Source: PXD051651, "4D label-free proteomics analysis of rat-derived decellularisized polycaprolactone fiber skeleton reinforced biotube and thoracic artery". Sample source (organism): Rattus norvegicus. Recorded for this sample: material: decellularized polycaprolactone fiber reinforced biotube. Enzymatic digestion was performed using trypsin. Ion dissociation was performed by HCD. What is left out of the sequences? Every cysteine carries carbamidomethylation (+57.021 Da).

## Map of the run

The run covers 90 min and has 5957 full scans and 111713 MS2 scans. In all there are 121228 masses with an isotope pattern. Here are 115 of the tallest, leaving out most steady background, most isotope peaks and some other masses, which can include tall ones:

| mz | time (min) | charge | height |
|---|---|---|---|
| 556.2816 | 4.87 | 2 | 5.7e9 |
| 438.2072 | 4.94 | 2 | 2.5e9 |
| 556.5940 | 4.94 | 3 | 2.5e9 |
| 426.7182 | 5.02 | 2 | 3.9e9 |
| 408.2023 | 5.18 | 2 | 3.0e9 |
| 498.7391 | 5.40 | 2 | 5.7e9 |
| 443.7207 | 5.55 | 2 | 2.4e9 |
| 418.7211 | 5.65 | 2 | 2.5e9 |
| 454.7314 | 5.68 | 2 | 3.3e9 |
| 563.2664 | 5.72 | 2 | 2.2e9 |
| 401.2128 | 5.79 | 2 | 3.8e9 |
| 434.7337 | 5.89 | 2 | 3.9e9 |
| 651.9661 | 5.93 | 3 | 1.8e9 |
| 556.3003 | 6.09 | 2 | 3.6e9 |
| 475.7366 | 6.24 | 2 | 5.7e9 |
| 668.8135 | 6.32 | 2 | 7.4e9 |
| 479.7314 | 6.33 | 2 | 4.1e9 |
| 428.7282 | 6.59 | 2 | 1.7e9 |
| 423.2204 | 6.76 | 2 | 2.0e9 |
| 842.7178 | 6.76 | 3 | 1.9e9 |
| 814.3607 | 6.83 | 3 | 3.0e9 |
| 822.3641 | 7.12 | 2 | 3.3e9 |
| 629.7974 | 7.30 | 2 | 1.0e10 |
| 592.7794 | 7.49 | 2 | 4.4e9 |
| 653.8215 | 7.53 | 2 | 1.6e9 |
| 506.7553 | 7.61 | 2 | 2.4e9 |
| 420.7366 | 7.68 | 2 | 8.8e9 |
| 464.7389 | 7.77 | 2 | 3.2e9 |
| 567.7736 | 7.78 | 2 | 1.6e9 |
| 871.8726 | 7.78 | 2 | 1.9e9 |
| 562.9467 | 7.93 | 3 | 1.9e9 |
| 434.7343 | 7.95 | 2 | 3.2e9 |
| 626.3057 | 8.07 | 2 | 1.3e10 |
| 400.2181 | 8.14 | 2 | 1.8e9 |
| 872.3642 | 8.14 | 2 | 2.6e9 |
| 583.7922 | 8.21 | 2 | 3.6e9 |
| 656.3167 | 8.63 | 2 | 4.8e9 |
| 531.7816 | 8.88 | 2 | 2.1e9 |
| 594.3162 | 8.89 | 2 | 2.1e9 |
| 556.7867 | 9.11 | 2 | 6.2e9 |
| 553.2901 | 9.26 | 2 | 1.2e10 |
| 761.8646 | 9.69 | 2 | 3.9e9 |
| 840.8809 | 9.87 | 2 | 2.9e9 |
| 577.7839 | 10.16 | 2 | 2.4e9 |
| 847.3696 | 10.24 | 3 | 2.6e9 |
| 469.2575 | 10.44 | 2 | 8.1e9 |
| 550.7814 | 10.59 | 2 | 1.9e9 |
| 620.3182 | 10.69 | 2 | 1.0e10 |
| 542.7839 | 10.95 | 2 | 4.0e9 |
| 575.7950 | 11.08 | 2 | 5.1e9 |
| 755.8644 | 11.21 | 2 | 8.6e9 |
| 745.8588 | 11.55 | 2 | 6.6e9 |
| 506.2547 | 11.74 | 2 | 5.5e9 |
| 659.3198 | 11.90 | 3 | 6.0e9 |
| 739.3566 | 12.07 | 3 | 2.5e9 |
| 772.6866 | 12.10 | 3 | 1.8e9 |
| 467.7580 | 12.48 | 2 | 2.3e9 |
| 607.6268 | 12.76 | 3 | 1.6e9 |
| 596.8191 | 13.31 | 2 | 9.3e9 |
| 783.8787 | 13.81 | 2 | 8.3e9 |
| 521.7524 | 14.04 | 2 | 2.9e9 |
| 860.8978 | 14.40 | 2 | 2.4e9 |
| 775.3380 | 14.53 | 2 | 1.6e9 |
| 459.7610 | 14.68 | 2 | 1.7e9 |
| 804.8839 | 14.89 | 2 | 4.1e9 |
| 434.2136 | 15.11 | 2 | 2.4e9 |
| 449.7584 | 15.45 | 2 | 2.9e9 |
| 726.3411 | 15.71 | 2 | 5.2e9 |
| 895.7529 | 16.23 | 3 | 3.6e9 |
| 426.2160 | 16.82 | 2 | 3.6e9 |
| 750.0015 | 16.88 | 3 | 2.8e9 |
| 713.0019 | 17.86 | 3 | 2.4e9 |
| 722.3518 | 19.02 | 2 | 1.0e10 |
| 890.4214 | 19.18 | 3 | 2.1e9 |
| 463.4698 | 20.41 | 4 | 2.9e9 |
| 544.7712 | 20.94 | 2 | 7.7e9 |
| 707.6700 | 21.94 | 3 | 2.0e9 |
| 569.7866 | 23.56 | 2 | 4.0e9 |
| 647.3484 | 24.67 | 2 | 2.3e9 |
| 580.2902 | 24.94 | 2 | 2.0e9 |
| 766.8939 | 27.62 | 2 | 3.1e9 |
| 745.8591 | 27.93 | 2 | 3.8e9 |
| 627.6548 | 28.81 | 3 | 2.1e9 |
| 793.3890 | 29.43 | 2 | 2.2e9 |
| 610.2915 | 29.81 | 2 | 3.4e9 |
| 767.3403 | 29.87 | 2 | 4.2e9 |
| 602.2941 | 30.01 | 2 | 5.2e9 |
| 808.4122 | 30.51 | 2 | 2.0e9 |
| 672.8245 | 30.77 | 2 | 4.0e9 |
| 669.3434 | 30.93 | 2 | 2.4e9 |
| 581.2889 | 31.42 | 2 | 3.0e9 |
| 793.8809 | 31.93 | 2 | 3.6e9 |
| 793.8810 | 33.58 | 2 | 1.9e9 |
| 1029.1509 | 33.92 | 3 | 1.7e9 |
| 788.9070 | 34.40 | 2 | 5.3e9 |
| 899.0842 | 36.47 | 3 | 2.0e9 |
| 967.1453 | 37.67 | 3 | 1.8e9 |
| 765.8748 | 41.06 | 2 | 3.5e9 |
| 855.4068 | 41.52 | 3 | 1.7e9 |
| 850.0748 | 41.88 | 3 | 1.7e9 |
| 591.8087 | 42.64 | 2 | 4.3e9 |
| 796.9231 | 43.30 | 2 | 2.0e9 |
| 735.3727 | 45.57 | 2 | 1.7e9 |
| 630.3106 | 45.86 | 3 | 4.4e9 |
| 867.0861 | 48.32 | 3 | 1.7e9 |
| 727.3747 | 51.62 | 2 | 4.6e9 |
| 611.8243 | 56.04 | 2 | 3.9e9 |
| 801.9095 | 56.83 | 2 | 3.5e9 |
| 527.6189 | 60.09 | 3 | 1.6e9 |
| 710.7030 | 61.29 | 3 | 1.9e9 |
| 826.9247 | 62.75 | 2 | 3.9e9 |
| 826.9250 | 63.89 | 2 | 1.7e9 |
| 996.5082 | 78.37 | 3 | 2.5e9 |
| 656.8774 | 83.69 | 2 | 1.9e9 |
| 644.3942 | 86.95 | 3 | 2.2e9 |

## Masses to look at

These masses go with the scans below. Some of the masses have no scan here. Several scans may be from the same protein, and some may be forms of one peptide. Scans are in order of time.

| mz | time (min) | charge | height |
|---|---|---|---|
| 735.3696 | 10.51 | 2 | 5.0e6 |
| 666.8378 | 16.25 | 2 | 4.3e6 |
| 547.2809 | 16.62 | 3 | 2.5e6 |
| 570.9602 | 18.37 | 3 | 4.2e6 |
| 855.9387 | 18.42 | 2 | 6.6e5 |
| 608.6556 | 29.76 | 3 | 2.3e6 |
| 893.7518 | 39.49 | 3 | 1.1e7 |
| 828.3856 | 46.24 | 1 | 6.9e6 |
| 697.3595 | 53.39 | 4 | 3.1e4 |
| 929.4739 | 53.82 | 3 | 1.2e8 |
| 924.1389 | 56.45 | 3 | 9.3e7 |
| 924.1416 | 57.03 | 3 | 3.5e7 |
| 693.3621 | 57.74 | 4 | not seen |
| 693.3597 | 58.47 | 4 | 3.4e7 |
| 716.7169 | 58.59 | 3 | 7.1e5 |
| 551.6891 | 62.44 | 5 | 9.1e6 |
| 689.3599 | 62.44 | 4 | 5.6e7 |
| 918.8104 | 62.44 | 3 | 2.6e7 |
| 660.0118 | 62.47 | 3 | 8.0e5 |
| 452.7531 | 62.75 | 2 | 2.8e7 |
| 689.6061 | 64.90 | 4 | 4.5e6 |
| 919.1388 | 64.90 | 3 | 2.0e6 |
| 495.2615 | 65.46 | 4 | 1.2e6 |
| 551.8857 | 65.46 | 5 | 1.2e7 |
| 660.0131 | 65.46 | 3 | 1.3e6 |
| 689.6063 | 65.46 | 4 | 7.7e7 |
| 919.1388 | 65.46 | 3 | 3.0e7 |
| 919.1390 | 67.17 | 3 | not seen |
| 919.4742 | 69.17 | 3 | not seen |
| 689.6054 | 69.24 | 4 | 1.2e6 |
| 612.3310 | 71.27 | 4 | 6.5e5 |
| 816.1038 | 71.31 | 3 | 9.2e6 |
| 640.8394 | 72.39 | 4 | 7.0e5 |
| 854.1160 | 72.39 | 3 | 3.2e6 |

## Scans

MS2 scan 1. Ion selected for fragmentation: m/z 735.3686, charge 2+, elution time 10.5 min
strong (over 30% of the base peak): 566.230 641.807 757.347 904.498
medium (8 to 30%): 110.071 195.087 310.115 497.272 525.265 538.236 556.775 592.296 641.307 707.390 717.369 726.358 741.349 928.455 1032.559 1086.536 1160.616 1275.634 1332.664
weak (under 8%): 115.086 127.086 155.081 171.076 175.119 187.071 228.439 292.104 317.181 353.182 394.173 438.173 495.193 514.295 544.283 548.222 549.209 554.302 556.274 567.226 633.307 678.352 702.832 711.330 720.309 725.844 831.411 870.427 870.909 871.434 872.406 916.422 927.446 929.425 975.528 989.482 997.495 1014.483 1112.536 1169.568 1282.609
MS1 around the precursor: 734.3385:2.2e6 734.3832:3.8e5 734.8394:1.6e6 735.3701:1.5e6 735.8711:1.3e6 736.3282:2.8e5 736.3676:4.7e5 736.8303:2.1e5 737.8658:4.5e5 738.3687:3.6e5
Peak labels: 175.119: y1 +R, 554.302: y6, 904.498: y10, 975.528: y11 +A, 1032.559: y12 +G, 1160.616: y13 +Q, 1275.634: y14 +D, 1332.664: y15 +G, 195.087: b2 +HG, 310.115: b3 +D, 438.173: b4 +Q, 495.193: b5 +G, 566.230: b6 +A, 720.309: b8 +PG, 916.422: b10 +PV, 292.104: b3-H2O, 548.222: b6-H2O, 549.209: b6-NH3, 538.236: a6, 726.358: precursor-H2O 2+, 110.071: immonium H
Top hit: HGDQGAPGPVGPAGPR
Est. probability: 99%

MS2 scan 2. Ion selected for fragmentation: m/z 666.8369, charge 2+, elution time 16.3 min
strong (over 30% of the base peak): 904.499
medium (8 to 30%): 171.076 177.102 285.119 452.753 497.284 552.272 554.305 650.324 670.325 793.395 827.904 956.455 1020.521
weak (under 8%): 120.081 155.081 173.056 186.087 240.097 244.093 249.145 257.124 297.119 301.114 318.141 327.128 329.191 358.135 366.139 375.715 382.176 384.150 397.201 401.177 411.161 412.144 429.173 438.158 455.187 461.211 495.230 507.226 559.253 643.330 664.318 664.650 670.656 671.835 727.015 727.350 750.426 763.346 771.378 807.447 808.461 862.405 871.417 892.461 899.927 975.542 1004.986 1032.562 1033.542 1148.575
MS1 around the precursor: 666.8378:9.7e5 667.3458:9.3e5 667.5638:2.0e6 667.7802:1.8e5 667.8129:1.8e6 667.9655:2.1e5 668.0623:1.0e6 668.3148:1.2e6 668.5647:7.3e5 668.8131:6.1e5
Relative to scan 1, this peptide measures about 137.06 Da lighter. The peaks in common include scan 1's y6, y10, y11 and y12. Shifted by that mass: scan 1's b3 to 173.056 (b2 here), b4 to 301.114 (b3 here), b5 to 358.135 (b4 here), b6 to 429.173 (b5 here).
Peak labels: 329.191: y3 +GPR, 497.284: y5 +PA, 554.305: y6 +G, 750.426: y8 +PV, 375.715: y8 2+, 807.447: y9 +G, 904.499: y10 +P, 452.753: y10 2+, 975.542: y11 +A, 1032.562: y12 +G, 173.056: b2 +GD, 301.114: b3 +Q, 358.135: b4 +G, 429.173: b5 +A, 411.161: b5-H2O, 412.144: b5-NH3, 401.177: a5, 155.081: internal PG, 186.087: internal QG, 244.093: internal DQ, 257.124: internal QGA
Top hit: GDQGAPGPVGPAGPR
Est. probability: 99%

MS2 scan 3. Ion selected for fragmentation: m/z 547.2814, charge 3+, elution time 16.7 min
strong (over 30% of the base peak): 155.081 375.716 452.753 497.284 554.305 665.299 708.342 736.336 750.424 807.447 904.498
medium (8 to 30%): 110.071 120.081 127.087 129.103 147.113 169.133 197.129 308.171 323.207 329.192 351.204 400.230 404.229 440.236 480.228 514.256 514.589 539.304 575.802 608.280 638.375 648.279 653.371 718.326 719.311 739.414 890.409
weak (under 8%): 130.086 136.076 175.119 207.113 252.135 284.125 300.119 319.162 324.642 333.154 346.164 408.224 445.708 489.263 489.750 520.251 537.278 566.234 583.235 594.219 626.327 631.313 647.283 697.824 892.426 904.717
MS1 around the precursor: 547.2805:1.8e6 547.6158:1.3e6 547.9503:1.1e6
Compared with scan 1, this peptide measures about 170.10 Da heavier. Shared peaks include that scan's y1, y6 and y10. Moved by the same mass: that scan's b4 to 608.280 (b6 here), b5 to 665.299 (b7 here), b6 to 736.336 (b8 here), b8 to 890.409 (b10 here).
Peak labels: 175.119: y1 +R, 329.192: y3 +GP, 400.230: y4 +A, 497.284: y5 +P, 554.305: y6 +G, 653.371: y7 +V, 750.424: y8 +P, 375.716: y8 2+, 807.447: y9 +G, 404.229: y9 2+, 904.498: y10 +P, 452.753: y10 2+, 308.171: b3 +GLH, 608.280: b6 +GDQ, 665.299: b7 +G, 333.154: b7 2+, 736.336: b8 +A, 890.409: b10 +PG, 445.708: b10 2+, 537.278: y6-NH3, 647.283: b7-H2O, 648.279: b7-NH3, 324.642: b7-NH3 2+, 718.326: b8-H2O, 719.311: b8-NH3, 708.342: a8, 127.087: internal PG-CO, 155.081: internal PG, 169.133: internal PV-CO, 197.129: internal PV, 252.135: internal PGP, 351.204: internal PGPV, 408.224: internal PGPVG, 110.071: immonium H
Top hit: GLHGDQGAPGPVGPAGPR
Est. probability: 99%

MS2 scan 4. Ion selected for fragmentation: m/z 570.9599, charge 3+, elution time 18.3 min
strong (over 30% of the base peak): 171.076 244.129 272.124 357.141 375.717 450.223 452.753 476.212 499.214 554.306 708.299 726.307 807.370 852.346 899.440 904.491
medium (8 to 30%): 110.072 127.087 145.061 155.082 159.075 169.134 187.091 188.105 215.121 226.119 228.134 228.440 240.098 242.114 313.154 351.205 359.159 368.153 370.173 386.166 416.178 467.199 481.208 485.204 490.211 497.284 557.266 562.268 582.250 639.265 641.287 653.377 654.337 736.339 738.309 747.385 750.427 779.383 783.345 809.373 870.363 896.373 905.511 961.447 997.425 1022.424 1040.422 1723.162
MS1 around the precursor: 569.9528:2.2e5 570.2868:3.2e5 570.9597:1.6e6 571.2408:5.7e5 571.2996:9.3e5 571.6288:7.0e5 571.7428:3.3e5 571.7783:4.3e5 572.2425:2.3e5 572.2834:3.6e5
Relative to scan 3, the neutral mass is about 71.04 Da heavier. Shared peaks include that scan's y5, y6, y7, y8, y8 2+, y10 and y10 2+. Moved by the same mass: scan 3's b7 to 736.339 (b8 here), b8 to 807.370 (b9 here), b10 to 961.447 (b11 here).
Peak labels: 497.284: y5, 554.306: y6 +G, 653.377: y7 +V, 750.427: y8 +P, 375.717: y8 2+, 904.491: y10 +PG, 452.753: y10 2+, 736.339: b8, 807.370: b9 +A, 961.447: b11 +PG, 779.383: a9, 226.119: internal GAP, 351.205: internal PGPV, 110.072: immonium H
Top hit: AGLHGDQGAPGPVGPAGPR
Est. probability: 90%

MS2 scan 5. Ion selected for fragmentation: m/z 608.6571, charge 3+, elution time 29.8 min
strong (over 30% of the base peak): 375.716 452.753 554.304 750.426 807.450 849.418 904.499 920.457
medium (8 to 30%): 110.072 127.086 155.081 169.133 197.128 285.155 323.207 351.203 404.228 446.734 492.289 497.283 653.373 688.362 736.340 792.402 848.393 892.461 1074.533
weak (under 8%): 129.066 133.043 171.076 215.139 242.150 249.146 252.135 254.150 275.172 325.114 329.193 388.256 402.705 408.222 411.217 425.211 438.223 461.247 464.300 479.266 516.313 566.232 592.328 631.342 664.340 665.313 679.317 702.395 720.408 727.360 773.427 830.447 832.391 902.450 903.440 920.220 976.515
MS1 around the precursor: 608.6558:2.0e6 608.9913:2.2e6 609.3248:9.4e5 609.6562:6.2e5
Against scan 4, the neutral mass is about 113.09 Da heavier. Recurring here: that scan's y5, y6, y7, y8, y8 2+, y10 and y10 2+. Shifted by that mass: that scan's b8 to 849.418 (b9 here), b9 to 920.457 (b10 here), b11 to 1074.533 (b12 here).
Peak labels: 329.193: y3 +GPR, 497.283: y5 +PA, 249.146: y5 2+, 554.304: y6 +G, 653.373: y7 +V, 750.426: y8 +P, 375.716: y8 2+, 807.450: y9 +G, 404.228: y9 2+, 904.499: y10 +P, 452.753: y10 2+, 242.150: b3 +LAG, 492.289: b5 +LH, 664.340: b7 +GD, 792.402: b8 +Q, 849.418: b9 +G, 425.211: b9 2+, 920.457: b10 +A, 1074.533: b12 +PG, 832.391: b9-NH3, 902.450: b10-H2O, 464.300: a5, 892.461: a10, 127.086: internal PG-CO, 129.066: internal AG, 155.081: internal PG, 169.133: internal PV-CO, 197.128: internal PV, 252.135: internal PGP, 254.150: internal GPV, 351.203: internal PGPV, 408.222: internal PGPVG, 110.072: immonium H
Top hit: LAGLHGDQGAPGPVGPAGPR
Est. probability: 99%

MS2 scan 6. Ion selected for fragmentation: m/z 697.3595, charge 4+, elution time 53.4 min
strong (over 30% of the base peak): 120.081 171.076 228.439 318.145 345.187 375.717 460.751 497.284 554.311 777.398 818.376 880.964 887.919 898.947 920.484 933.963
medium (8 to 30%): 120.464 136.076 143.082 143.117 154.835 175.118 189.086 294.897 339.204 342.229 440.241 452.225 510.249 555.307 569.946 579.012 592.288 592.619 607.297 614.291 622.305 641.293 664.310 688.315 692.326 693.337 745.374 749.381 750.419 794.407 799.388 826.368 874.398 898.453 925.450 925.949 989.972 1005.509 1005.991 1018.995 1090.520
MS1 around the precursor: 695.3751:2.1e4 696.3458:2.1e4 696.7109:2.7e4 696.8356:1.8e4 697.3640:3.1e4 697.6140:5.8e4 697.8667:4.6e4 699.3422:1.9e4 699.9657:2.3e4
Peak labels: 175.118: y1 +R, 497.284: y5, 554.311: y6 +G, 750.419: y8 +PV, 375.717: y8 2+, 920.484: y10 +P(ox)G, 460.751: y10 2+, 1005.509: y22 2+, 607.297: b6, 664.310: b7 +G, 777.398: b8 +L, 898.453: b19 2+, 933.963: b20 2+ +A, 1018.995: b22 2+ +P(ox)G, 925.450: b20-NH3 2+, 925.949: b20-NH3 2+ isotope
Top hit: GHNGLQGLP(ox)GLAGLHGDQGAP(ox)GPVGPAGPR
Est. probability: 35%

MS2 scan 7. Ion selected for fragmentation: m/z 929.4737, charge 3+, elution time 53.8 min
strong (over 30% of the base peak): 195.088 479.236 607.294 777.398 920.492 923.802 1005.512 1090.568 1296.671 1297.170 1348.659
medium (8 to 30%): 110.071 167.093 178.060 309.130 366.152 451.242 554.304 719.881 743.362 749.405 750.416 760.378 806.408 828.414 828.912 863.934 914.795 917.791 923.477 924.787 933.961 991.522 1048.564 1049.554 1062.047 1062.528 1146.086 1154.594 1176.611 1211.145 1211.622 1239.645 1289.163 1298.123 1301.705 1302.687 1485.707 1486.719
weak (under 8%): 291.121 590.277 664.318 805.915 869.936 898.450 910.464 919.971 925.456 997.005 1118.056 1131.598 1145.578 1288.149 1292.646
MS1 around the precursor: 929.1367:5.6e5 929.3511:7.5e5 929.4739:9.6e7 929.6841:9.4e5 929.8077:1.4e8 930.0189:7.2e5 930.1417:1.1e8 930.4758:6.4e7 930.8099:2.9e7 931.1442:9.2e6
Peak labels: 554.304: y6, 750.416: y8 +PV, 920.492: y10 +P(ox)G, 991.522: y11 +A, 1048.564: y12 +G, 1176.611: y13 +Q, 1348.659: y15 +GD, 1485.707: y16 +H, 743.362: y16 2+, 828.414: y18 2+ +GL, 863.934: y19 2+ +A, 1005.512: y22 2+ +P(ox)GL, 1062.047: y23 2+ +L, 1090.568: y24 2+ +G, 1154.594: y25 2+ +Q, 1211.145: y26 2+ +L, 1239.645: y27 2+ +G, 1296.671: y28 2+ +N, 910.464: y29 3+ +H, 195.088: b2 +GH, 309.130: b3 +N, 366.152: b4 +G, 479.236: b5 +L, 607.294: b6 +Q, 664.318: b7 +G, 777.398: b8 +L, 1131.598: b12, 1301.705: b14 +GL, 719.881: b15 2+ +H, 805.915: b17 2+ +GD, 869.936: b18 2+ +Q, 898.450: b19 2+ +G, 933.961: b20 2+ +A, 1145.578: b25 2+, 997.005: y22-NH3 2+, 1146.086: y25-NH3 2+, 1288.149: y28-NH3 2+, 291.121: b3-H2O, 590.277: b6-NH3, 760.378: b8-NH3, 925.456: b20-NH3 2+, 1298.123: b29-NH3 2+, 167.093: a2, 451.242: a5, 749.405: a8, 923.477: precursor-H2O 3+, 923.802: precursor-NH3 3+, 110.071: immonium H, 828.912: y18 2+ isotope, 1297.170: y28 2+ isotope, 1486.719: y16 isotope
Top hit: GHNGLQGLP(ox)GLAGLHGDQGAP(ox)GPVGPAGPR
Est. probability: 70%

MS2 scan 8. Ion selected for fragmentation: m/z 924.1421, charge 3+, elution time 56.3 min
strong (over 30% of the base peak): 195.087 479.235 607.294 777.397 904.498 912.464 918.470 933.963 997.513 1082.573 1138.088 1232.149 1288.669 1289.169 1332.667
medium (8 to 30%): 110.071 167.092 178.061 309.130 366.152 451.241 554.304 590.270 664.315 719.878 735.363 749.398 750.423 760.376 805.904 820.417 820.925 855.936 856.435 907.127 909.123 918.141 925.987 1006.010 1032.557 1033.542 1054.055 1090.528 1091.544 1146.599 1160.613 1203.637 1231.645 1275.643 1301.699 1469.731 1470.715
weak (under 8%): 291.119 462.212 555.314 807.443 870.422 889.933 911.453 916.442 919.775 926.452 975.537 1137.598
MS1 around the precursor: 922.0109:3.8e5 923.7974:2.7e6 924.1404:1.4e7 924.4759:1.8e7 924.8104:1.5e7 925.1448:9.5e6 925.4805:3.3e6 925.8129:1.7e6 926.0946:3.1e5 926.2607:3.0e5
Against scan 5, this peptide measures about 946.45 Da heavier. The peaks in common include that scan's y6, y8, y9 and y10. Moved by the same mass: that scan's y3 to 1275.643 (y14 here).
Peak labels: 554.304: y6, 750.423: y8 +PV, 807.443: y9 +G, 904.498: y10 +P, 975.537: y11 +A, 1032.557: y12 +G, 1160.613: y13 +Q, 1275.643: y14 +D, 1332.667: y15 +G, 1469.731: y16 +H, 735.363: y16 2+, 820.417: y18 2+ +GL, 855.936: y19 2+ +A, 997.513: y22 2+ +P(ox)GL, 1054.055: y23 2+ +L, 1082.573: y24 2+ +G, 1146.599: y25 2+ +Q, 1231.645: y27 2+ +GL, 1288.669: y28 2+ +N, 195.087: b2 +GH, 309.130: b3 +N, 366.152: b4 +G, 479.235: b5 +L, 607.294: b6 +Q, 664.315: b7 +G, 777.397: b8 +L, 1301.699: b14, 719.878: b15 2+ +H, 805.904: b17 2+ +GD, 933.963: b20 2+ +QGA, 1137.598: y25-H2O 2+, 1138.088: y25-NH3 2+, 291.119: b3-H2O, 462.212: b5-NH3, 590.270: b6-NH3, 760.376: b8-NH3, 889.933: b19-NH3 2+, 167.092: a2, 451.241: a5, 918.141: precursor-H2O 3+, 918.470: precursor-NH3 3+, 110.071: immonium H, 820.925: y18 2+ isotope, 856.435: y19 2+ isotope, 1232.149: y27 2+ isotope, 1289.169: y28 2+ isotope
Top hit: GHNGLQGLP(ox)GLAGLHGDQGAPGPVGPAGPR
Est. probability: 70%

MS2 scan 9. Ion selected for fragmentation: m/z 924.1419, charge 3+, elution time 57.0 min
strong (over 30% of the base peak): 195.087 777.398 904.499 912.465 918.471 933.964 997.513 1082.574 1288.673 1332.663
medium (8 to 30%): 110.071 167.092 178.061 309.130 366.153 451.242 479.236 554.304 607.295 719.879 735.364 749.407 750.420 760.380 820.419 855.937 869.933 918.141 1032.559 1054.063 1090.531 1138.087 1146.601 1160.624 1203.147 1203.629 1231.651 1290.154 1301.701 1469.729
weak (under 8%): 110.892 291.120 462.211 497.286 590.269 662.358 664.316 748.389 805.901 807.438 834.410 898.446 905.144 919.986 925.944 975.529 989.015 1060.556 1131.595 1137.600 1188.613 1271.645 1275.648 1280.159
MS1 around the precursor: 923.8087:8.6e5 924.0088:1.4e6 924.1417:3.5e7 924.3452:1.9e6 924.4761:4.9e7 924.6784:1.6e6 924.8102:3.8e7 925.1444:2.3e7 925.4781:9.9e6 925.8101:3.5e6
Compared with scan 5, the neutral mass is about 946.45 Da heavier. Recurring here: scan 5's y5, y6, y8, y9 and y10. Shifted by that mass, divided by the ion's charge: that scan's b3 to 1188.613 (b13 here), b9 2+ to 898.446 (b19 2+ here), y3 to 1275.648 (y14 here).
Peak labels: 497.286: y5, 554.304: y6 +G, 750.420: y8 +PV, 807.438: y9 +G, 904.499: y10 +P, 975.529: y11 +A, 1032.559: y12 +G, 1160.624: y13 +Q, 1275.648: y14 +D, 1332.663: y15 +G, 1469.729: y16 +H, 735.364: y16 2+, 820.419: y18 2+ +GL, 855.937: y19 2+ +A, 997.513: y22 2+ +P(ox)GL, 1054.063: y23 2+ +L, 1082.574: y24 2+ +G, 1146.601: y25 2+ +Q, 1203.147: y26 2+ +L, 1231.651: y27 2+ +G, 1288.673: y28 2+ +N, 195.087: b2 +GH, 309.130: b3 +N, 366.153: b4 +G, 479.236: b5 +L, 607.295: b6 +Q, 664.316: b7 +G, 777.398: b8 +L, 1060.556: b11 +P(ox)GL, 1131.595: b12 +A, 1188.613: b13 +G, 1301.701: b14 +L, 719.879: b15 2+ +H, 748.389: b16 2+ +G, 805.901: b17 2+ +D, 869.933: b18 2+ +Q, 898.446: b19 2+ +G, 933.964: b20 2+ +A, 989.015: y22-NH3 2+, 1137.600: y25-H2O 2+, 1138.087: y25-NH3 2+, 1280.159: y28-NH3 2+, 291.120: b3-H2O, 462.211: b5-NH3, 590.269: b6-NH3, 760.380: b8-NH3, 1290.154: b29-NH3 2+, 167.092: a2, 451.242: a5, 749.407: a8, 918.141: precursor-H2O 3+, 918.471: precursor-NH3 3+, 110.071: immonium H
Top hit: GHNGLQGLP(ox)GLAGLHGDQGAPGPVGPAGPR
Est. probability: 70%

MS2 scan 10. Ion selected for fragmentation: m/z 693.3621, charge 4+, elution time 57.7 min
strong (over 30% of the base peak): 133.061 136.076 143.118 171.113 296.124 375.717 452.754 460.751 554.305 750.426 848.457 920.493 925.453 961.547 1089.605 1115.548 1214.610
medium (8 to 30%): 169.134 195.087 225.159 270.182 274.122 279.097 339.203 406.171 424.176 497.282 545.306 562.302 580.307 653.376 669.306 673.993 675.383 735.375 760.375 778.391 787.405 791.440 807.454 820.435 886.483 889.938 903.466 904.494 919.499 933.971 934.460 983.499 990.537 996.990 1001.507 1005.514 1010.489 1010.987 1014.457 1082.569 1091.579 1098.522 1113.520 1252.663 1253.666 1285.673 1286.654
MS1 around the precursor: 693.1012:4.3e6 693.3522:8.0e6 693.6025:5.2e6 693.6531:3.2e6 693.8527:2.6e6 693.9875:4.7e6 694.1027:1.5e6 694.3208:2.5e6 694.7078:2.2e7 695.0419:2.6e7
Peak labels: 497.282: y5, 554.305: y6 +G, 653.376: y7 +V, 750.426: y8 +P, 375.717: y8 2+, 807.454: y9 +G, 920.493: y10 +P(ox), 460.751: y10 2+, 1082.569: y24 2+, 195.087: b2 +GH, 903.466: y10-NH3, 760.375: b8-NH3, 339.203: internal PGLA
Top hit: GHNGLQGLPGLAGLHGDQGAP(ox)GPVGPAGPR
Est. probability: 25%
Runners-up: GHNGLQGLP(ox)GLAGLHGDQGAPGPVGPAGPR - 10%

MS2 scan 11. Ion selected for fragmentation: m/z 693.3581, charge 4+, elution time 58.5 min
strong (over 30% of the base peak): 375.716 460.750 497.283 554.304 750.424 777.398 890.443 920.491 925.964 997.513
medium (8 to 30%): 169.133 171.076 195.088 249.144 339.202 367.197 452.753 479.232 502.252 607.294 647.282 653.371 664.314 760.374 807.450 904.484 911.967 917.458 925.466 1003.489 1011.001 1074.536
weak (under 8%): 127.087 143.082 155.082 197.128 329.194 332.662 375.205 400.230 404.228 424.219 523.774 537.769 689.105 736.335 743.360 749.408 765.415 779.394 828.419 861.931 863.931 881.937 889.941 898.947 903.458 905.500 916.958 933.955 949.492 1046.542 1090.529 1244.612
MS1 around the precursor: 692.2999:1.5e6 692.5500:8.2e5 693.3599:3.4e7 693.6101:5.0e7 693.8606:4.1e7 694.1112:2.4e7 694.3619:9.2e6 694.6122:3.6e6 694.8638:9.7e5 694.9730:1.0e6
Relative to scan 5, the neutral mass is about 946.45 Da heavier. Recurring here: scan 5's y5, y5 2+, y6, y7, y8, y8 2+, y9 and y9 2+.
Peak labels: 329.194: y3 +GPR, 400.230: y4 +A, 497.283: y5 +P, 249.144: y5 2+, 554.304: y6 +G, 653.371: y7 +V, 750.424: y8 +P, 375.716: y8 2+, 807.450: y9 +G, 404.228: y9 2+, 920.491: y10 +P(ox), 460.750: y10 2+, 743.360: y16 2+, 828.419: y18 2+ +GL, 863.931: y19 2+ +A, 997.513: y22 2+ +PGL, 195.088: b2 +GH, 479.232: b5 +NGL, 607.294: b6 +Q, 664.314: b7 +G, 332.662: b7 2+, 777.398: b8 +L, 861.931: b18 2+, 890.443: b19 2+ +G, 925.964: b20 2+ +A, 1011.001: b22 2+ +P(ox)G, 367.197: y8-NH3 2+, 903.458: y10-NH3, 911.967: y20-NH3 2+, 647.282: b7-NH3, 760.374: b8-NH3, 881.937: b19-NH3 2+, 916.958: b20-H2O 2+, 917.458: b20-NH3 2+, 749.408: a8, 689.105: precursor-NH3 4+, 127.087: internal PG-CO, 143.082: internal P(ox)G-CO, 155.082: internal PG, 169.133: internal PV-CO, 171.076: internal P(ox)G, 197.128: internal PV, 339.202: internal PGLA, 424.219: internal P(ox)GPVG
Top hit: GHNGLQGLPGLAGLHGDQGAP(ox)GPVGPAGPR
Est. probability: 75%

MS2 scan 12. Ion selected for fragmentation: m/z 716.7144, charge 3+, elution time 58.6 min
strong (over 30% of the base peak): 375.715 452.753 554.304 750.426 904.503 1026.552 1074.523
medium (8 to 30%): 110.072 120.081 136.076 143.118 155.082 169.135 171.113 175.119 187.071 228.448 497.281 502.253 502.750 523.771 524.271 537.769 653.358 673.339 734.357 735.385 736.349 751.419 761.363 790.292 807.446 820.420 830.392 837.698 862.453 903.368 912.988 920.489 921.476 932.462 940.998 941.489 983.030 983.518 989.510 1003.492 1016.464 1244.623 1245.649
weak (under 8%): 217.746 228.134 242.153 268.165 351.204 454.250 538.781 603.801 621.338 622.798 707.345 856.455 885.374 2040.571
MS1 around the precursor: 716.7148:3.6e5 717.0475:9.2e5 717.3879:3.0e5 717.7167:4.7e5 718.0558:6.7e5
Against scan 5, this peptide measures about 324.17 Da heavier. Shared peaks include that scan's y5, y6, y8, y8 2+, y9, y10 and y10 2+. Shifted by that mass: that scan's b10 to 1244.623 (b14 here).
Peak labels: 175.119: y1 +R, 497.281: y5, 554.304: y6 +G, 750.426: y8 +PV, 375.715: y8 2+, 807.446: y9 +G, 904.503: y10 +P, 452.753: y10 2+, 820.420: y18 2+, 940.998: y21 2+ +GLA, 989.510: y22 2+ +P, 171.113: b2 +GL, 268.165: b3 +P, 1244.623: b14, 143.118: a2, 155.082: internal PG, 351.204: internal PGPV, 110.072: immonium H
Top hit: GLPGLAGLHGDQGAPGPVGPAGPR
Est. probability: 90%

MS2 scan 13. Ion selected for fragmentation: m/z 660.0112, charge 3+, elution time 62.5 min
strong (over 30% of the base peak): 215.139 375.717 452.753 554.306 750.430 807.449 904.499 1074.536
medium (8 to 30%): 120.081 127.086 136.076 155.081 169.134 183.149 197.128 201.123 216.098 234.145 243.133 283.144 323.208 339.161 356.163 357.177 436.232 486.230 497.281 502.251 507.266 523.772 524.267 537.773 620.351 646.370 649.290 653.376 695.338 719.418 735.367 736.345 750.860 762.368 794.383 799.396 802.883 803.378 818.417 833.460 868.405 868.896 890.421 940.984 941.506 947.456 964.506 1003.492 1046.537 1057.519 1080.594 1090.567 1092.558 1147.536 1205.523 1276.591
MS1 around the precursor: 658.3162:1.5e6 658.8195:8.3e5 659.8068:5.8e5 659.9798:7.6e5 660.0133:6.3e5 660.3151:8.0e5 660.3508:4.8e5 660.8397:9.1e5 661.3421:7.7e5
Relative to scan 5, this peptide measures about 154.06 Da heavier. Recurring here: that scan's y5, y6, y7, y8, y8 2+, y9, y10 and y10 2+. Moved by the same mass, divided by the ion's charge: that scan's b7 to 818.417 (b9 here), b9 to 1003.492 (b11 here), b9 2+ to 502.251 (b11 2+ here), b10 to 1074.536 (b12 here).
Peak labels: 497.281: y5, 554.306: y6 +G, 653.376: y7 +V, 750.430: y8 +P, 375.717: y8 2+, 807.449: y9 +G, 904.499: y10 +P, 452.753: y10 2+, 735.367: y16 2+, 940.984: y21 2+, 155.081: b2 +PG, 646.370: b7, 818.417: b9 +GD, 1003.492: b11 +QG, 502.251: b11 2+, 1074.536: b12 +A, 537.773: b12 2+, 1057.519: b12-NH3, 127.086: a2, 1046.537: a12, 169.134: internal PV-CO, 197.128: internal PV
Top hit: PGLAGLHGDQGAPGPVGPAGPR
Est. probability: 99%

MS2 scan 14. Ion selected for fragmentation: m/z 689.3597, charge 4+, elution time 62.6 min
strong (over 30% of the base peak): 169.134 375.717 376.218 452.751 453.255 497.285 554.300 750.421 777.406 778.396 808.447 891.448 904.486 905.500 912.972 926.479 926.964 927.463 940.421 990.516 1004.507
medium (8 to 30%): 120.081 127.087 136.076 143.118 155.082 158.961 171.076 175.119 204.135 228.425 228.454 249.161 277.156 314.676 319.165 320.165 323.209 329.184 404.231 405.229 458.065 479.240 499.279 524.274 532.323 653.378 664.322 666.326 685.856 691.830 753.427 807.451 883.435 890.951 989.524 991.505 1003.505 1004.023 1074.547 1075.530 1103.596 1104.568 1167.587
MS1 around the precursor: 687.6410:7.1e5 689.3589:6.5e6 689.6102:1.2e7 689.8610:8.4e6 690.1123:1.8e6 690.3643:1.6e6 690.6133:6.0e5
Compared with scan 12, the neutral mass is about 606.29 Da heavier. Recurring here: that scan's y5, y6, y8, y8 2+, y9, y10, y10 2+ and y22 2+. Moved by the same mass: that scan's b2 to 777.406 (b8 here).
Peak labels: 175.119: y1 +R, 497.285: y5, 554.300: y6 +G, 653.378: y7 +V, 750.421: y8 +P, 375.717: y8 2+, 807.451: y9 +G, 404.231: y9 2+, 904.486: y10 +P, 452.751: y10 2+, 989.524: y22 2+, 479.240: b5, 664.322: b7 +QG, 777.406: b8 +L, 453.255: y10 2+ isotope
Top hit: GHNGLQGLPGLAGLHGDQGAPGPVGPAGPR
Est. probability: 90%

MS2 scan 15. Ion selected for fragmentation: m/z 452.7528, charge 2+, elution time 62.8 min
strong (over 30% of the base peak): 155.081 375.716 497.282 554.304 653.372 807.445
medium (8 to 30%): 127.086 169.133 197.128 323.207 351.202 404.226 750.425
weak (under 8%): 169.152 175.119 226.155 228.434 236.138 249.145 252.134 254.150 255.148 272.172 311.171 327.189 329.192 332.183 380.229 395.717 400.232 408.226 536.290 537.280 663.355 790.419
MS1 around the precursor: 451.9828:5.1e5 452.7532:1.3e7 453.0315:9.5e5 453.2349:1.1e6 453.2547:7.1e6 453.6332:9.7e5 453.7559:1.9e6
Compared with scan 2, this peptide measures about 428.17 Da lighter. Recurring here: scan 2's y3, y5, y6, y8, y8 2+ and y9.
Peak labels: 175.119: y1 +R, 272.172: y2 +P, 329.192: y3 +G, 400.232: y4 +A, 497.282: y5 +P, 249.145: y5 2+, 554.304: y6 +G, 653.372: y7 +V, 327.189: y7 2+, 750.425: y8 +P, 375.716: y8 2+, 807.445: y9 +G, 404.226: y9 2+, 155.081: b2 +PG, 252.134: b3 +P, 351.202: b4 +V, 408.226: b5 +G, 255.148: y2-NH3, 537.280: y6-NH3, 790.419: y9-NH3, 395.717: y9-NH3 2+, 127.086: a2, 323.207: a4, 380.229: a5, 169.133: internal PV-CO, 197.128: internal PV, 254.150: internal GPV, 311.171: internal GPVG
Top hit: PGPVGPAGPR
Est. probability: 99%

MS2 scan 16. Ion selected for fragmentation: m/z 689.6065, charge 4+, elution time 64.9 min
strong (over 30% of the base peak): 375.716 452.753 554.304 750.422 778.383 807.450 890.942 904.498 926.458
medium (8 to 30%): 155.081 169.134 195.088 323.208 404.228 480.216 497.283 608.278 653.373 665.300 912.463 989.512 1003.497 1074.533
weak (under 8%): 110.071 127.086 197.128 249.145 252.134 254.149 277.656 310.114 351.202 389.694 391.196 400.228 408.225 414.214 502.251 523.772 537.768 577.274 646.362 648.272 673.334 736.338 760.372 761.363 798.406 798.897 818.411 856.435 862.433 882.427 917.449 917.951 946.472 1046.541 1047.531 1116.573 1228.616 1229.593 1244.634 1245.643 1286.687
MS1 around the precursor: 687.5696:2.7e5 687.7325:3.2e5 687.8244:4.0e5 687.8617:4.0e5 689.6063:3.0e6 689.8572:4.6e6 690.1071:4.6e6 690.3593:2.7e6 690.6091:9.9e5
Relative to scan 14, this peptide measures about 0.99 Da heavier. Shared peaks include that scan's y7, y8, y8 2+, y9, y9 2+, y10, y10 2+ and y22 2+. Moved by the same mass: scan 14's b5 to 480.216, b7 to 665.300, b8 to 778.383.
Peak labels: 400.228: y4, 497.283: y5 +P, 249.145: y5 2+, 554.304: y6 +G, 277.656: y6 2+, 653.373: y7 +V, 750.422: y8 +P, 375.716: y8 2+, 807.450: y9 +G, 404.228: y9 2+, 904.498: y10 +P, 452.753: y10 2+, 989.512: y22 2+, 195.088: b2 +GH, 310.114: b3 +N(deam), 480.216: b5 +GL, 608.278: b6 +Q, 665.300: b7 +G, 778.383: b8 +L, 389.694: b8 2+, 1116.573: b12, 1286.687: b14 +GL, 798.406: b17 2+ +HGD, 862.433: b18 2+ +Q, 890.942: b19 2+ +G, 926.458: b20 2+ +A, 1003.497: b22 2+ +PG, 648.272: b7-NH3, 760.372: b8-H2O, 761.363: b8-NH3, 882.427: b19-NH3 2+, 917.449: b20-H2O 2+, 917.951: b20-NH3 2+, 127.086: internal PG-CO, 155.081: internal PG, 169.134: internal PV-CO, 197.128: internal PV, 252.134: internal PGP, 254.149: internal GPV, 351.202: internal PGPV, 408.225: internal PGPVG, 110.071: immonium H
Top hit: GHN(deam)GLQGLPGLAGLHGDQGAPGPVGPAGPR
Est. probability: 95%

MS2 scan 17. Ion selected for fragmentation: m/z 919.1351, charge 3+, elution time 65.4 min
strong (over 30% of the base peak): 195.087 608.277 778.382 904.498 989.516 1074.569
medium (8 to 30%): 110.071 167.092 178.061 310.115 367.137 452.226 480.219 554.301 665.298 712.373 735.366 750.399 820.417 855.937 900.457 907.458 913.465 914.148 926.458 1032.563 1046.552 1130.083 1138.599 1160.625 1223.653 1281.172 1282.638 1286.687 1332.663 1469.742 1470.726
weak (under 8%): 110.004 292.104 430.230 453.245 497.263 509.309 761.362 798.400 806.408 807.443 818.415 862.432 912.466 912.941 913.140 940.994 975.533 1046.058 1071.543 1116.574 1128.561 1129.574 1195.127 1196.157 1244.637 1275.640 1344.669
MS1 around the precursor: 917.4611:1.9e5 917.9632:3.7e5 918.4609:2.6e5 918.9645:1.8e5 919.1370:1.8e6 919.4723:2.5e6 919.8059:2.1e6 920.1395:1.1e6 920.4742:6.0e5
Same neutral mass as scan 16, at another charge and at about the same time. The peaks in common include that scan's b14, b17 2+, b18 2+, b20 2+, y6, y9, y10 and y22 2+.
Peak labels: 554.301: y6, 807.443: y9 +GPV, 904.498: y10 +P, 975.533: y11 +A, 1032.563: y12 +G, 1160.625: y13 +Q, 1275.640: y14 +D, 1332.663: y15 +G, 1469.742: y16 +H, 735.366: y16 2+, 820.417: y18 2+ +GL, 855.937: y19 2+ +A, 912.466: y20 2+ +L, 940.994: y21 2+ +G, 989.516: y22 2+ +P, 1046.058: y23 2+ +L, 1074.569: y24 2+ +G, 1138.599: y25 2+ +Q, 1195.127: y26 2+ +L, 1223.653: y27 2+ +G, 1281.172: y28 2+ +N(deam), 195.087: b2 +GH, 310.115: b3 +N(deam), 367.137: b4 +G, 480.219: b5 +L, 608.277: b6 +Q, 665.298: b7 +G, 778.382: b8 +L, 1116.574: b12, 1286.687: b14 +GL, 712.373: b15 2+ +H, 798.400: b17 2+ +GD, 862.432: b18 2+ +Q, 926.458: b20 2+ +GA, 1130.083: b25 2+, 292.104: b3-H2O, 761.362: b8-NH3, 1282.638: b29-NH3 2+, 167.092: a2, 452.226: a5, 913.140: precursor-H2O 3+, 913.465: precursor-NH3 3+, 509.309: internal PGLAGL, 110.071: immonium H, 1046.552: y23 2+ isotope
Top hit: GHN(deam)GLQGLPGLAGLHGDQGAPGPVGPAGPR
Est. probability: 99%

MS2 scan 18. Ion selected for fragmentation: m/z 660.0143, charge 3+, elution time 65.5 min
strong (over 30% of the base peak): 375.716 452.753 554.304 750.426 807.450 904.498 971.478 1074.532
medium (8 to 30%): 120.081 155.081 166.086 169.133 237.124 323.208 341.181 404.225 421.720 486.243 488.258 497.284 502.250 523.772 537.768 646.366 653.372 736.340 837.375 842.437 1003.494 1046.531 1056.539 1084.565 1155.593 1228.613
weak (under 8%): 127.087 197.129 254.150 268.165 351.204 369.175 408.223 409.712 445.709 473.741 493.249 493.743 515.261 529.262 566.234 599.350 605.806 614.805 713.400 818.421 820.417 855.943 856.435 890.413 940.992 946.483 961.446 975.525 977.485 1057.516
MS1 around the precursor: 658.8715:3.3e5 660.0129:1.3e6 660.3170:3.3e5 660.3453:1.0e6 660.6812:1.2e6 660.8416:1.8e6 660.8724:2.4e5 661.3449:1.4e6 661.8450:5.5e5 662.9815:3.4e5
Same precursor as scan 13, but 3 min later. The peaks in common include scan 13's y6, y7, y8, y8 2+, y9, y10, y10 2+ and y21 2+.
Peak labels: 497.284: y5, 554.304: y6 +G, 653.372: y7 +V, 750.426: y8 +P, 375.716: y8 2+, 807.450: y9 +G, 404.225: y9 2+, 904.498: y10 +P, 452.753: y10 2+, 975.525: y11 +A, 820.417: y18 2+, 855.943: y19 2+ +A, 940.992: y21 2+ +GL, 155.081: b2 +PG, 268.165: b3 +L, 646.366: b7, 818.421: b9 +GD, 409.712: b9 2+, 946.483: b10 +Q, 473.741: b10 2+, 1003.494: b11 +G, 502.250: b11 2+, 1074.532: b12 +A, 537.768: b12 2+, 1228.613: b14 +PG, 614.805: b14 2+, 493.249: b11-H2O 2+, 493.743: b11-NH3 2+, 1057.516: b12-NH3, 529.262: b12-NH3 2+, 605.806: b14-H2O 2+, 127.087: a2, 1046.531: a12, 169.133: internal PV-CO, 197.129: internal PV, 254.150: internal GPV, 351.204: internal PGPV, 408.223: internal PGPVG
Top hit: PGLAGLHGDQGAPGPVGPAGPR
Est. probability: 99%

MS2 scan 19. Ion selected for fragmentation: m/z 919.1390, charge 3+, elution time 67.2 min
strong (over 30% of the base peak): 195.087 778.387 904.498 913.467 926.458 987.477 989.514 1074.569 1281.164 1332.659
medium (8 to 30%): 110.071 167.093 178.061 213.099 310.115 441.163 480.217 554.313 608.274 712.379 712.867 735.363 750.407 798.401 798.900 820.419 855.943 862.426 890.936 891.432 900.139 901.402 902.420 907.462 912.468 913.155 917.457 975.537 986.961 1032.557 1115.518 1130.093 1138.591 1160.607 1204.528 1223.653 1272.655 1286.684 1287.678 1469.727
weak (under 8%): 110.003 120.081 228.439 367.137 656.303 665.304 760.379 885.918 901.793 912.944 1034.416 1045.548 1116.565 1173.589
The same neutral mass as scan 16, at another charge, but 2 min later. The peaks in common include scan 16's b14, b17 2+, b18 2+, b19 2+, b20 2+, y6, y10 and y22 2+.
Peak labels: 554.313: y6, 904.498: y10, 975.537: y11 +A, 1032.557: y12 +G, 1160.607: y13 +Q, 1332.659: y15 +GD, 1469.727: y16 +H, 735.363: y16 2+, 820.419: y18 2+ +GL, 855.943: y19 2+ +A, 912.468: y20 2+ +L, 989.514: y22 2+ +PG, 1074.569: y24 2+ +GL, 1138.591: y25 2+ +Q, 1223.653: y27 2+ +GL, 1281.164: y28 2+ +N(deam), 195.087: b2 +GH, 310.115: b3 +N(deam), 367.137: b4 +G, 480.217: b5 +L, 608.274: b6 +Q, 665.304: b7 +G, 778.387: b8 +L, 1045.548: b11 +PGL, 1116.565: b12 +A, 1173.589: b13 +G, 1286.684: b14 +L, 712.379: b15 2+ +H, 798.401: b17 2+ +GD, 862.426: b18 2+ +Q, 890.936: b19 2+ +G, 926.458: b20 2+ +A, 1130.093: y25-NH3 2+, 1272.655: y28-NH3 2+, 760.379: b8-H2O, 917.457: b20-H2O 2+, 167.093: a2, 913.467: precursor-NH3 3+, 110.071: immonium H, 798.900: b17 2+ isotope, 891.432: b19 2+ isotope, 1287.678: b14 isotope
Top hit: GHN(deam)GLQGLPGLAGLHGDQGAPGPVGPAGPR
Est. probability: 99%

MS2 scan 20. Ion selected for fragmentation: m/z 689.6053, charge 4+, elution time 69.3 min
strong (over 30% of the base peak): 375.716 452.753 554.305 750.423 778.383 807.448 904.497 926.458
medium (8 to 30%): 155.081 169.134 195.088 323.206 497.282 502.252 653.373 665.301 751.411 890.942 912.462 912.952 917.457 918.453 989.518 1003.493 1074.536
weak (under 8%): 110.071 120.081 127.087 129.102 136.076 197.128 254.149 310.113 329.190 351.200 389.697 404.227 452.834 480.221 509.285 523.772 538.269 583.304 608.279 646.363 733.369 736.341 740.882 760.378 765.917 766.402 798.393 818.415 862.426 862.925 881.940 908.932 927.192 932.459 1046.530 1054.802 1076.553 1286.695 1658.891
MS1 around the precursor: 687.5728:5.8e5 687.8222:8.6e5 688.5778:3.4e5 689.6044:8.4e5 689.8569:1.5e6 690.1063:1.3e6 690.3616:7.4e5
Same neutral mass as scan 19, at another charge, but 2 min later. The peaks in common include that scan's b14, b17 2+, b18 2+, b19 2+, b20 2+, y6, y10 and y22 2+.
Peak labels: 329.190: y3 +GPR, 497.282: y5 +PA, 554.305: y6 +G, 653.373: y7 +V, 750.423: y8 +P, 375.716: y8 2+, 807.448: y9 +G, 404.227: y9 2+, 904.497: y10 +P, 452.753: y10 2+, 989.518: y22 2+, 195.088: b2 +GH, 310.113: b3 +N(deam), 480.221: b5 +GL, 608.279: b6 +Q, 665.301: b7 +G, 778.383: b8 +L, 389.697: b8 2+, 932.459: b10 +PG, 1286.695: b14, 740.882: b16 2+ +HG, 798.393: b17 2+ +D, 862.426: b18 2+ +Q, 890.942: b19 2+ +G, 926.458: b20 2+ +A, 1003.493: b22 2+ +PG, 760.378: b8-H2O, 881.940: b19-H2O 2+, 917.457: b20-H2O 2+, 127.087: internal PG-CO, 155.081: internal PG, 169.134: internal PV-CO, 197.128: internal PV, 254.149: internal GPV, 351.200: internal PGPV, 110.071: immonium H, 862.925: b18 2+ isotope
Top hit: GHN(deam)GLQGLPGLAGLHGDQGAPGPVGPAGPR
Est. probability: 98%

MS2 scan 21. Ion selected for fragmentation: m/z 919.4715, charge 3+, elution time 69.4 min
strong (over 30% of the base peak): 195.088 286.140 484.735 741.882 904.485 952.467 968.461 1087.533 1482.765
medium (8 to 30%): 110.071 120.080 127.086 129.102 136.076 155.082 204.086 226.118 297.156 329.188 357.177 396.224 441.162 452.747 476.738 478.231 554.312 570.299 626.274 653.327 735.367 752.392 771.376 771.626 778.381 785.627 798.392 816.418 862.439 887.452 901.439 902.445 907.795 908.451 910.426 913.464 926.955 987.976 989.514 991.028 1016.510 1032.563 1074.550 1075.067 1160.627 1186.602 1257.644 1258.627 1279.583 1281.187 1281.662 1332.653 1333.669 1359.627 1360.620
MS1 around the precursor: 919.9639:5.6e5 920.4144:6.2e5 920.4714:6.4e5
Peak labels: 329.188: y3 +GPR, 554.312: y6 +GPA, 904.485: y10, 452.747: y10 2+, 1032.563: y12 +GA, 1160.627: y13 +Q, 1332.653: y15 +GD, 735.367: y16 2+ +H, 989.514: y22 2+, 1074.550: y24 2+ +GL, 1281.187: y28 2+, 195.088: b2 +GH, 778.381: b8, 798.392: b17 2+, 862.439: b18 2+ +Q, 1257.644: y14-H2O, 1258.627: y14-NH3, 913.464: precursor-NH3 3+, 226.118: internal GAP, 286.140: internal N(deam)GL, 396.224: internal QGLP, 110.071: immonium H
Top hit: GHN(deam)GLQGLPGLAGLHGDQGAPGPVGPAGPR isolated at M+1
Est. probability: 80%

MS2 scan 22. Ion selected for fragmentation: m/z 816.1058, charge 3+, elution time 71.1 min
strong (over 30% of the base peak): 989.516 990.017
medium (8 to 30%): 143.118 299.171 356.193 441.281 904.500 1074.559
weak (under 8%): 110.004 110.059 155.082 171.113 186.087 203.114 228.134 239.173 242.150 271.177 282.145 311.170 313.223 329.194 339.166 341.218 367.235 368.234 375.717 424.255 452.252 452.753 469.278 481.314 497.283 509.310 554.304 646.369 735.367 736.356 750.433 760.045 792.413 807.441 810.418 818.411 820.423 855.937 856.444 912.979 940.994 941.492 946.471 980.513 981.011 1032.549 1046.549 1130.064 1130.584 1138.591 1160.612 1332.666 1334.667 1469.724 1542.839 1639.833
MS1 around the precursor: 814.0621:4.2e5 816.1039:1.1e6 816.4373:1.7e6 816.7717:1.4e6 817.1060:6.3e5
Relative to scan 12, the neutral mass is about 298.17 Da heavier. The peaks in common include scan 12's y6, y8, y8 2+, y9, y10, y10 2+, y21 2+ and y22 2+.
Peak labels: 329.194: y3 +GPR, 497.283: y5 +PA, 554.304: y6 +G, 750.433: y8 +PV, 375.717: y8 2+, 807.441: y9 +G, 904.500: y10 +P, 452.753: y10 2+, 1032.549: y12 +GA, 1160.612: y13 +Q, 1332.666: y15 +GD, 1469.724: y16 +H, 735.367: y16 2+, 855.937: y19 2+ +AGL, 940.994: y21 2+ +GL, 989.516: y22 2+ +P, 1074.559: y24 2+ +GL, 1138.591: y25 2+ +Q, 171.113: b2 +GL, 299.171: b3 +Q, 356.193: b4 +G, 469.278: b5 +L, 820.423: b18 2+, 980.513: y22-H2O 2+, 981.011: y22-NH3 2+, 282.145: b3-NH3, 339.166: b4-NH3, 452.252: b5-NH3, 143.118: a2, 271.177: a3, 441.281: a5, 810.418: precursor-NH3 3+, 155.082: internal PG, 186.087: internal QG, 242.150: internal LQ, 311.170: internal GPVG, 509.310: internal PGLAGL, 856.444: y19 2+ isotope, 941.492: y21 2+ isotope, 990.017: y22 2+ isotope
Top hit: GLQGLPGLAGLHGDQGAPGPVGPAGPR
Est. probability: 99%

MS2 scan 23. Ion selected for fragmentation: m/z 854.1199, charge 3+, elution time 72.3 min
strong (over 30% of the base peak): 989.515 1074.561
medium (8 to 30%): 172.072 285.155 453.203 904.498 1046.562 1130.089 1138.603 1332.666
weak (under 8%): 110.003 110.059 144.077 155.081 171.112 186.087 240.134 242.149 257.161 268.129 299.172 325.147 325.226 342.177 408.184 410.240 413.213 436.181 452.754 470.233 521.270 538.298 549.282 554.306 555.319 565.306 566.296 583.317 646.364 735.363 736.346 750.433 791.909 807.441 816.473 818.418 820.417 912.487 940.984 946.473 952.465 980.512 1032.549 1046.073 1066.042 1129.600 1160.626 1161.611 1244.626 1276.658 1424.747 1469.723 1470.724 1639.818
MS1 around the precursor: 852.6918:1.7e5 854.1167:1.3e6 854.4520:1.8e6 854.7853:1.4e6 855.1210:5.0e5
Compared with scan 22, the neutral mass is about 114.04 Da heavier. Shared peaks include that scan's y13, y15, y16, y16 2+, y21 2+, y22 2+, y24 2+ and y25 2+. Shifted by that mass: scan 22's b2 to 285.155 (b3 here), b3 to 413.213 (b4 here), b4 to 470.233 (b5 here), b5 to 583.317 (b6 here).
Peak labels: 554.306: y6, 750.433: y8 +PV, 807.441: y9 +G, 904.498: y10 +P, 452.754: y10 2+, 1032.549: y12 +GA, 1160.626: y13 +Q, 1332.666: y15 +GD, 1469.723: y16 +H, 735.363: y16 2+, 791.909: y17 2+ +L, 1639.818: y18 +G, 820.417: y18 2+, 912.487: y20 2+ +LA, 940.984: y21 2+ +G, 989.515: y22 2+ +P, 1046.073: y23 2+ +L, 1074.561: y24 2+ +G, 1138.603: y25 2+ +Q, 172.072: b2 +NG, 285.155: b3 +L, 413.213: b4 +Q, 470.233: b5 +G, 583.317: b6 +L, 980.512: y22-H2O 2+, 1066.042: y24-NH3 2+, 1129.600: y25-H2O 2+, 1130.089: y25-NH3 2+, 268.129: b3-NH3, 453.203: b5-NH3, 565.306: b6-H2O, 566.296: b6-NH3, 144.077: a2, 257.161: a3, 155.081: internal PG, 171.112: internal GL, 186.087: internal QG, 242.149: internal LQ, 299.172: internal GLQ, 1470.724: y16 isotope
Top hit: NGLQGLPGLAGLHGDQGAPGPVGPAGPR
Est. probability: 99%

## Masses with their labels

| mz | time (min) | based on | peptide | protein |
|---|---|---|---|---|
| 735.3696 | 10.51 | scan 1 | HGDQGAPGPVGPAGPR | Col1a2 |
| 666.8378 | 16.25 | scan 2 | GDQGAPGPVGPAGPR | Col1a2 |
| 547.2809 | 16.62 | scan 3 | GLHGDQGAPGPVGPAGPR | Col1a2 |
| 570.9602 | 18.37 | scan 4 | AGLHGDQGAPGPVGPAGPR | Col1a2 |
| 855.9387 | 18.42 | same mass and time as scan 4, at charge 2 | AGLHGDQGAPGPVGPAGPR | Col1a2 |
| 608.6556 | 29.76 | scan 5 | LAGLHGDQGAPGPVGPAGPR | Col1a2 |
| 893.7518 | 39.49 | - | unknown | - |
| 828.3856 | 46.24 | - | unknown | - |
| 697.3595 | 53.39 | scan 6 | GHNGLQGLP(ox)GLAGLHGDQGAP(ox)GPVGPAGPR (only a guess) | Col1a2, if the peptide is right |
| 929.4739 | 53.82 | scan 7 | GHNGLQGLP(ox)GLAGLHGDQGAP(ox)GPVGPAGPR (uncertain) | Col1a2, if the peptide is right |
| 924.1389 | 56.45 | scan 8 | GHNGLQGLP(ox)GLAGLHGDQGAPGPVGPAGPR (uncertain) | Col1a2, if the peptide is right |
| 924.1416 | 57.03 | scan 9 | GHNGLQGLP(ox)GLAGLHGDQGAPGPVGPAGPR (uncertain) | Col1a2, if the peptide is right |
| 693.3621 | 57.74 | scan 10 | GHNGLQGLPGLAGLHGDQGAP(ox)GPVGPAGPR (only a guess) | Col1a2, if the peptide is right |
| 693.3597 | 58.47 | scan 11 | GHNGLQGLPGLAGLHGDQGAP(ox)GPVGPAGPR (uncertain) | Col1a2, if the peptide is right |
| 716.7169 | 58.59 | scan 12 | GLPGLAGLHGDQGAPGPVGPAGPR | Col1a2 |
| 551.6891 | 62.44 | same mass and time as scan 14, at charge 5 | GHNGLQGLPGLAGLHGDQGAPGPVGPAGPR | Col1a2 |
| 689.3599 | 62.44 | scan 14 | GHNGLQGLPGLAGLHGDQGAPGPVGPAGPR | Col1a2 |
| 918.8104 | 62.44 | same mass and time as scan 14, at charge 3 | GHNGLQGLPGLAGLHGDQGAPGPVGPAGPR | Col1a2 |
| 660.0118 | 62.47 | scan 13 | PGLAGLHGDQGAPGPVGPAGPR | Col1a2 |
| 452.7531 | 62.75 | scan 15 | PGPVGPAGPR | Col1a2 |
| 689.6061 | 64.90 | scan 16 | GHN(deam)GLQGLPGLAGLHGDQGAPGPVGPAGPR | Col1a2 |
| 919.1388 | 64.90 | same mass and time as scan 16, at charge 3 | GHN(deam)GLQGLPGLAGLHGDQGAPGPVGPAGPR | Col1a2 |
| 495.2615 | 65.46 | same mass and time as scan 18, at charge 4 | PGLAGLHGDQGAPGPVGPAGPR | Col1a2 |
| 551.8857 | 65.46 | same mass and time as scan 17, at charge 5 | GHN(deam)GLQGLPGLAGLHGDQGAPGPVGPAGPR | Col1a2 |
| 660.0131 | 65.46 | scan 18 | PGLAGLHGDQGAPGPVGPAGPR | Col1a2 |
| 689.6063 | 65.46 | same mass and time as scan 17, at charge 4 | GHN(deam)GLQGLPGLAGLHGDQGAPGPVGPAGPR | Col1a2 |
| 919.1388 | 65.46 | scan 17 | GHN(deam)GLQGLPGLAGLHGDQGAPGPVGPAGPR | Col1a2 |
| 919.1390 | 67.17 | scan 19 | GHN(deam)GLQGLPGLAGLHGDQGAPGPVGPAGPR | Col1a2 |
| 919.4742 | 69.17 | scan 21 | GHN(deam)GLQGLPGLAGLHGDQGAPGPVGPAGPR isolated at M+1 (uncertain) | Col1a2, if the peptide is right |
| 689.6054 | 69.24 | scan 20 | GHN(deam)GLQGLPGLAGLHGDQGAPGPVGPAGPR | Col1a2 |
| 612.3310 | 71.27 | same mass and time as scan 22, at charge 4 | GLQGLPGLAGLHGDQGAPGPVGPAGPR | Col1a2 |
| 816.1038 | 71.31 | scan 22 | GLQGLPGLAGLHGDQGAPGPVGPAGPR | Col1a2 |
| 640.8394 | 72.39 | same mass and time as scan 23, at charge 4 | NGLQGLPGLAGLHGDQGAPGPVGPAGPR | Col1a2 |
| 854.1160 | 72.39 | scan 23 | NGLQGLPGLAGLHGDQGAPGPVGPAGPR | Col1a2 |

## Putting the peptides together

- Scans 1, 2, 3, 4, 5, 12, 13, 14, 15, 16, 17, 18, 19, 20, 22 and 23: 11 peptides of Collagen alpha-2(I) chain (Col1a2, P02466). These scans cover residues 1030-1059 of its 1372 residues. Scans 6, 7, 8, 9, 10, 11 and 21 may belong here too.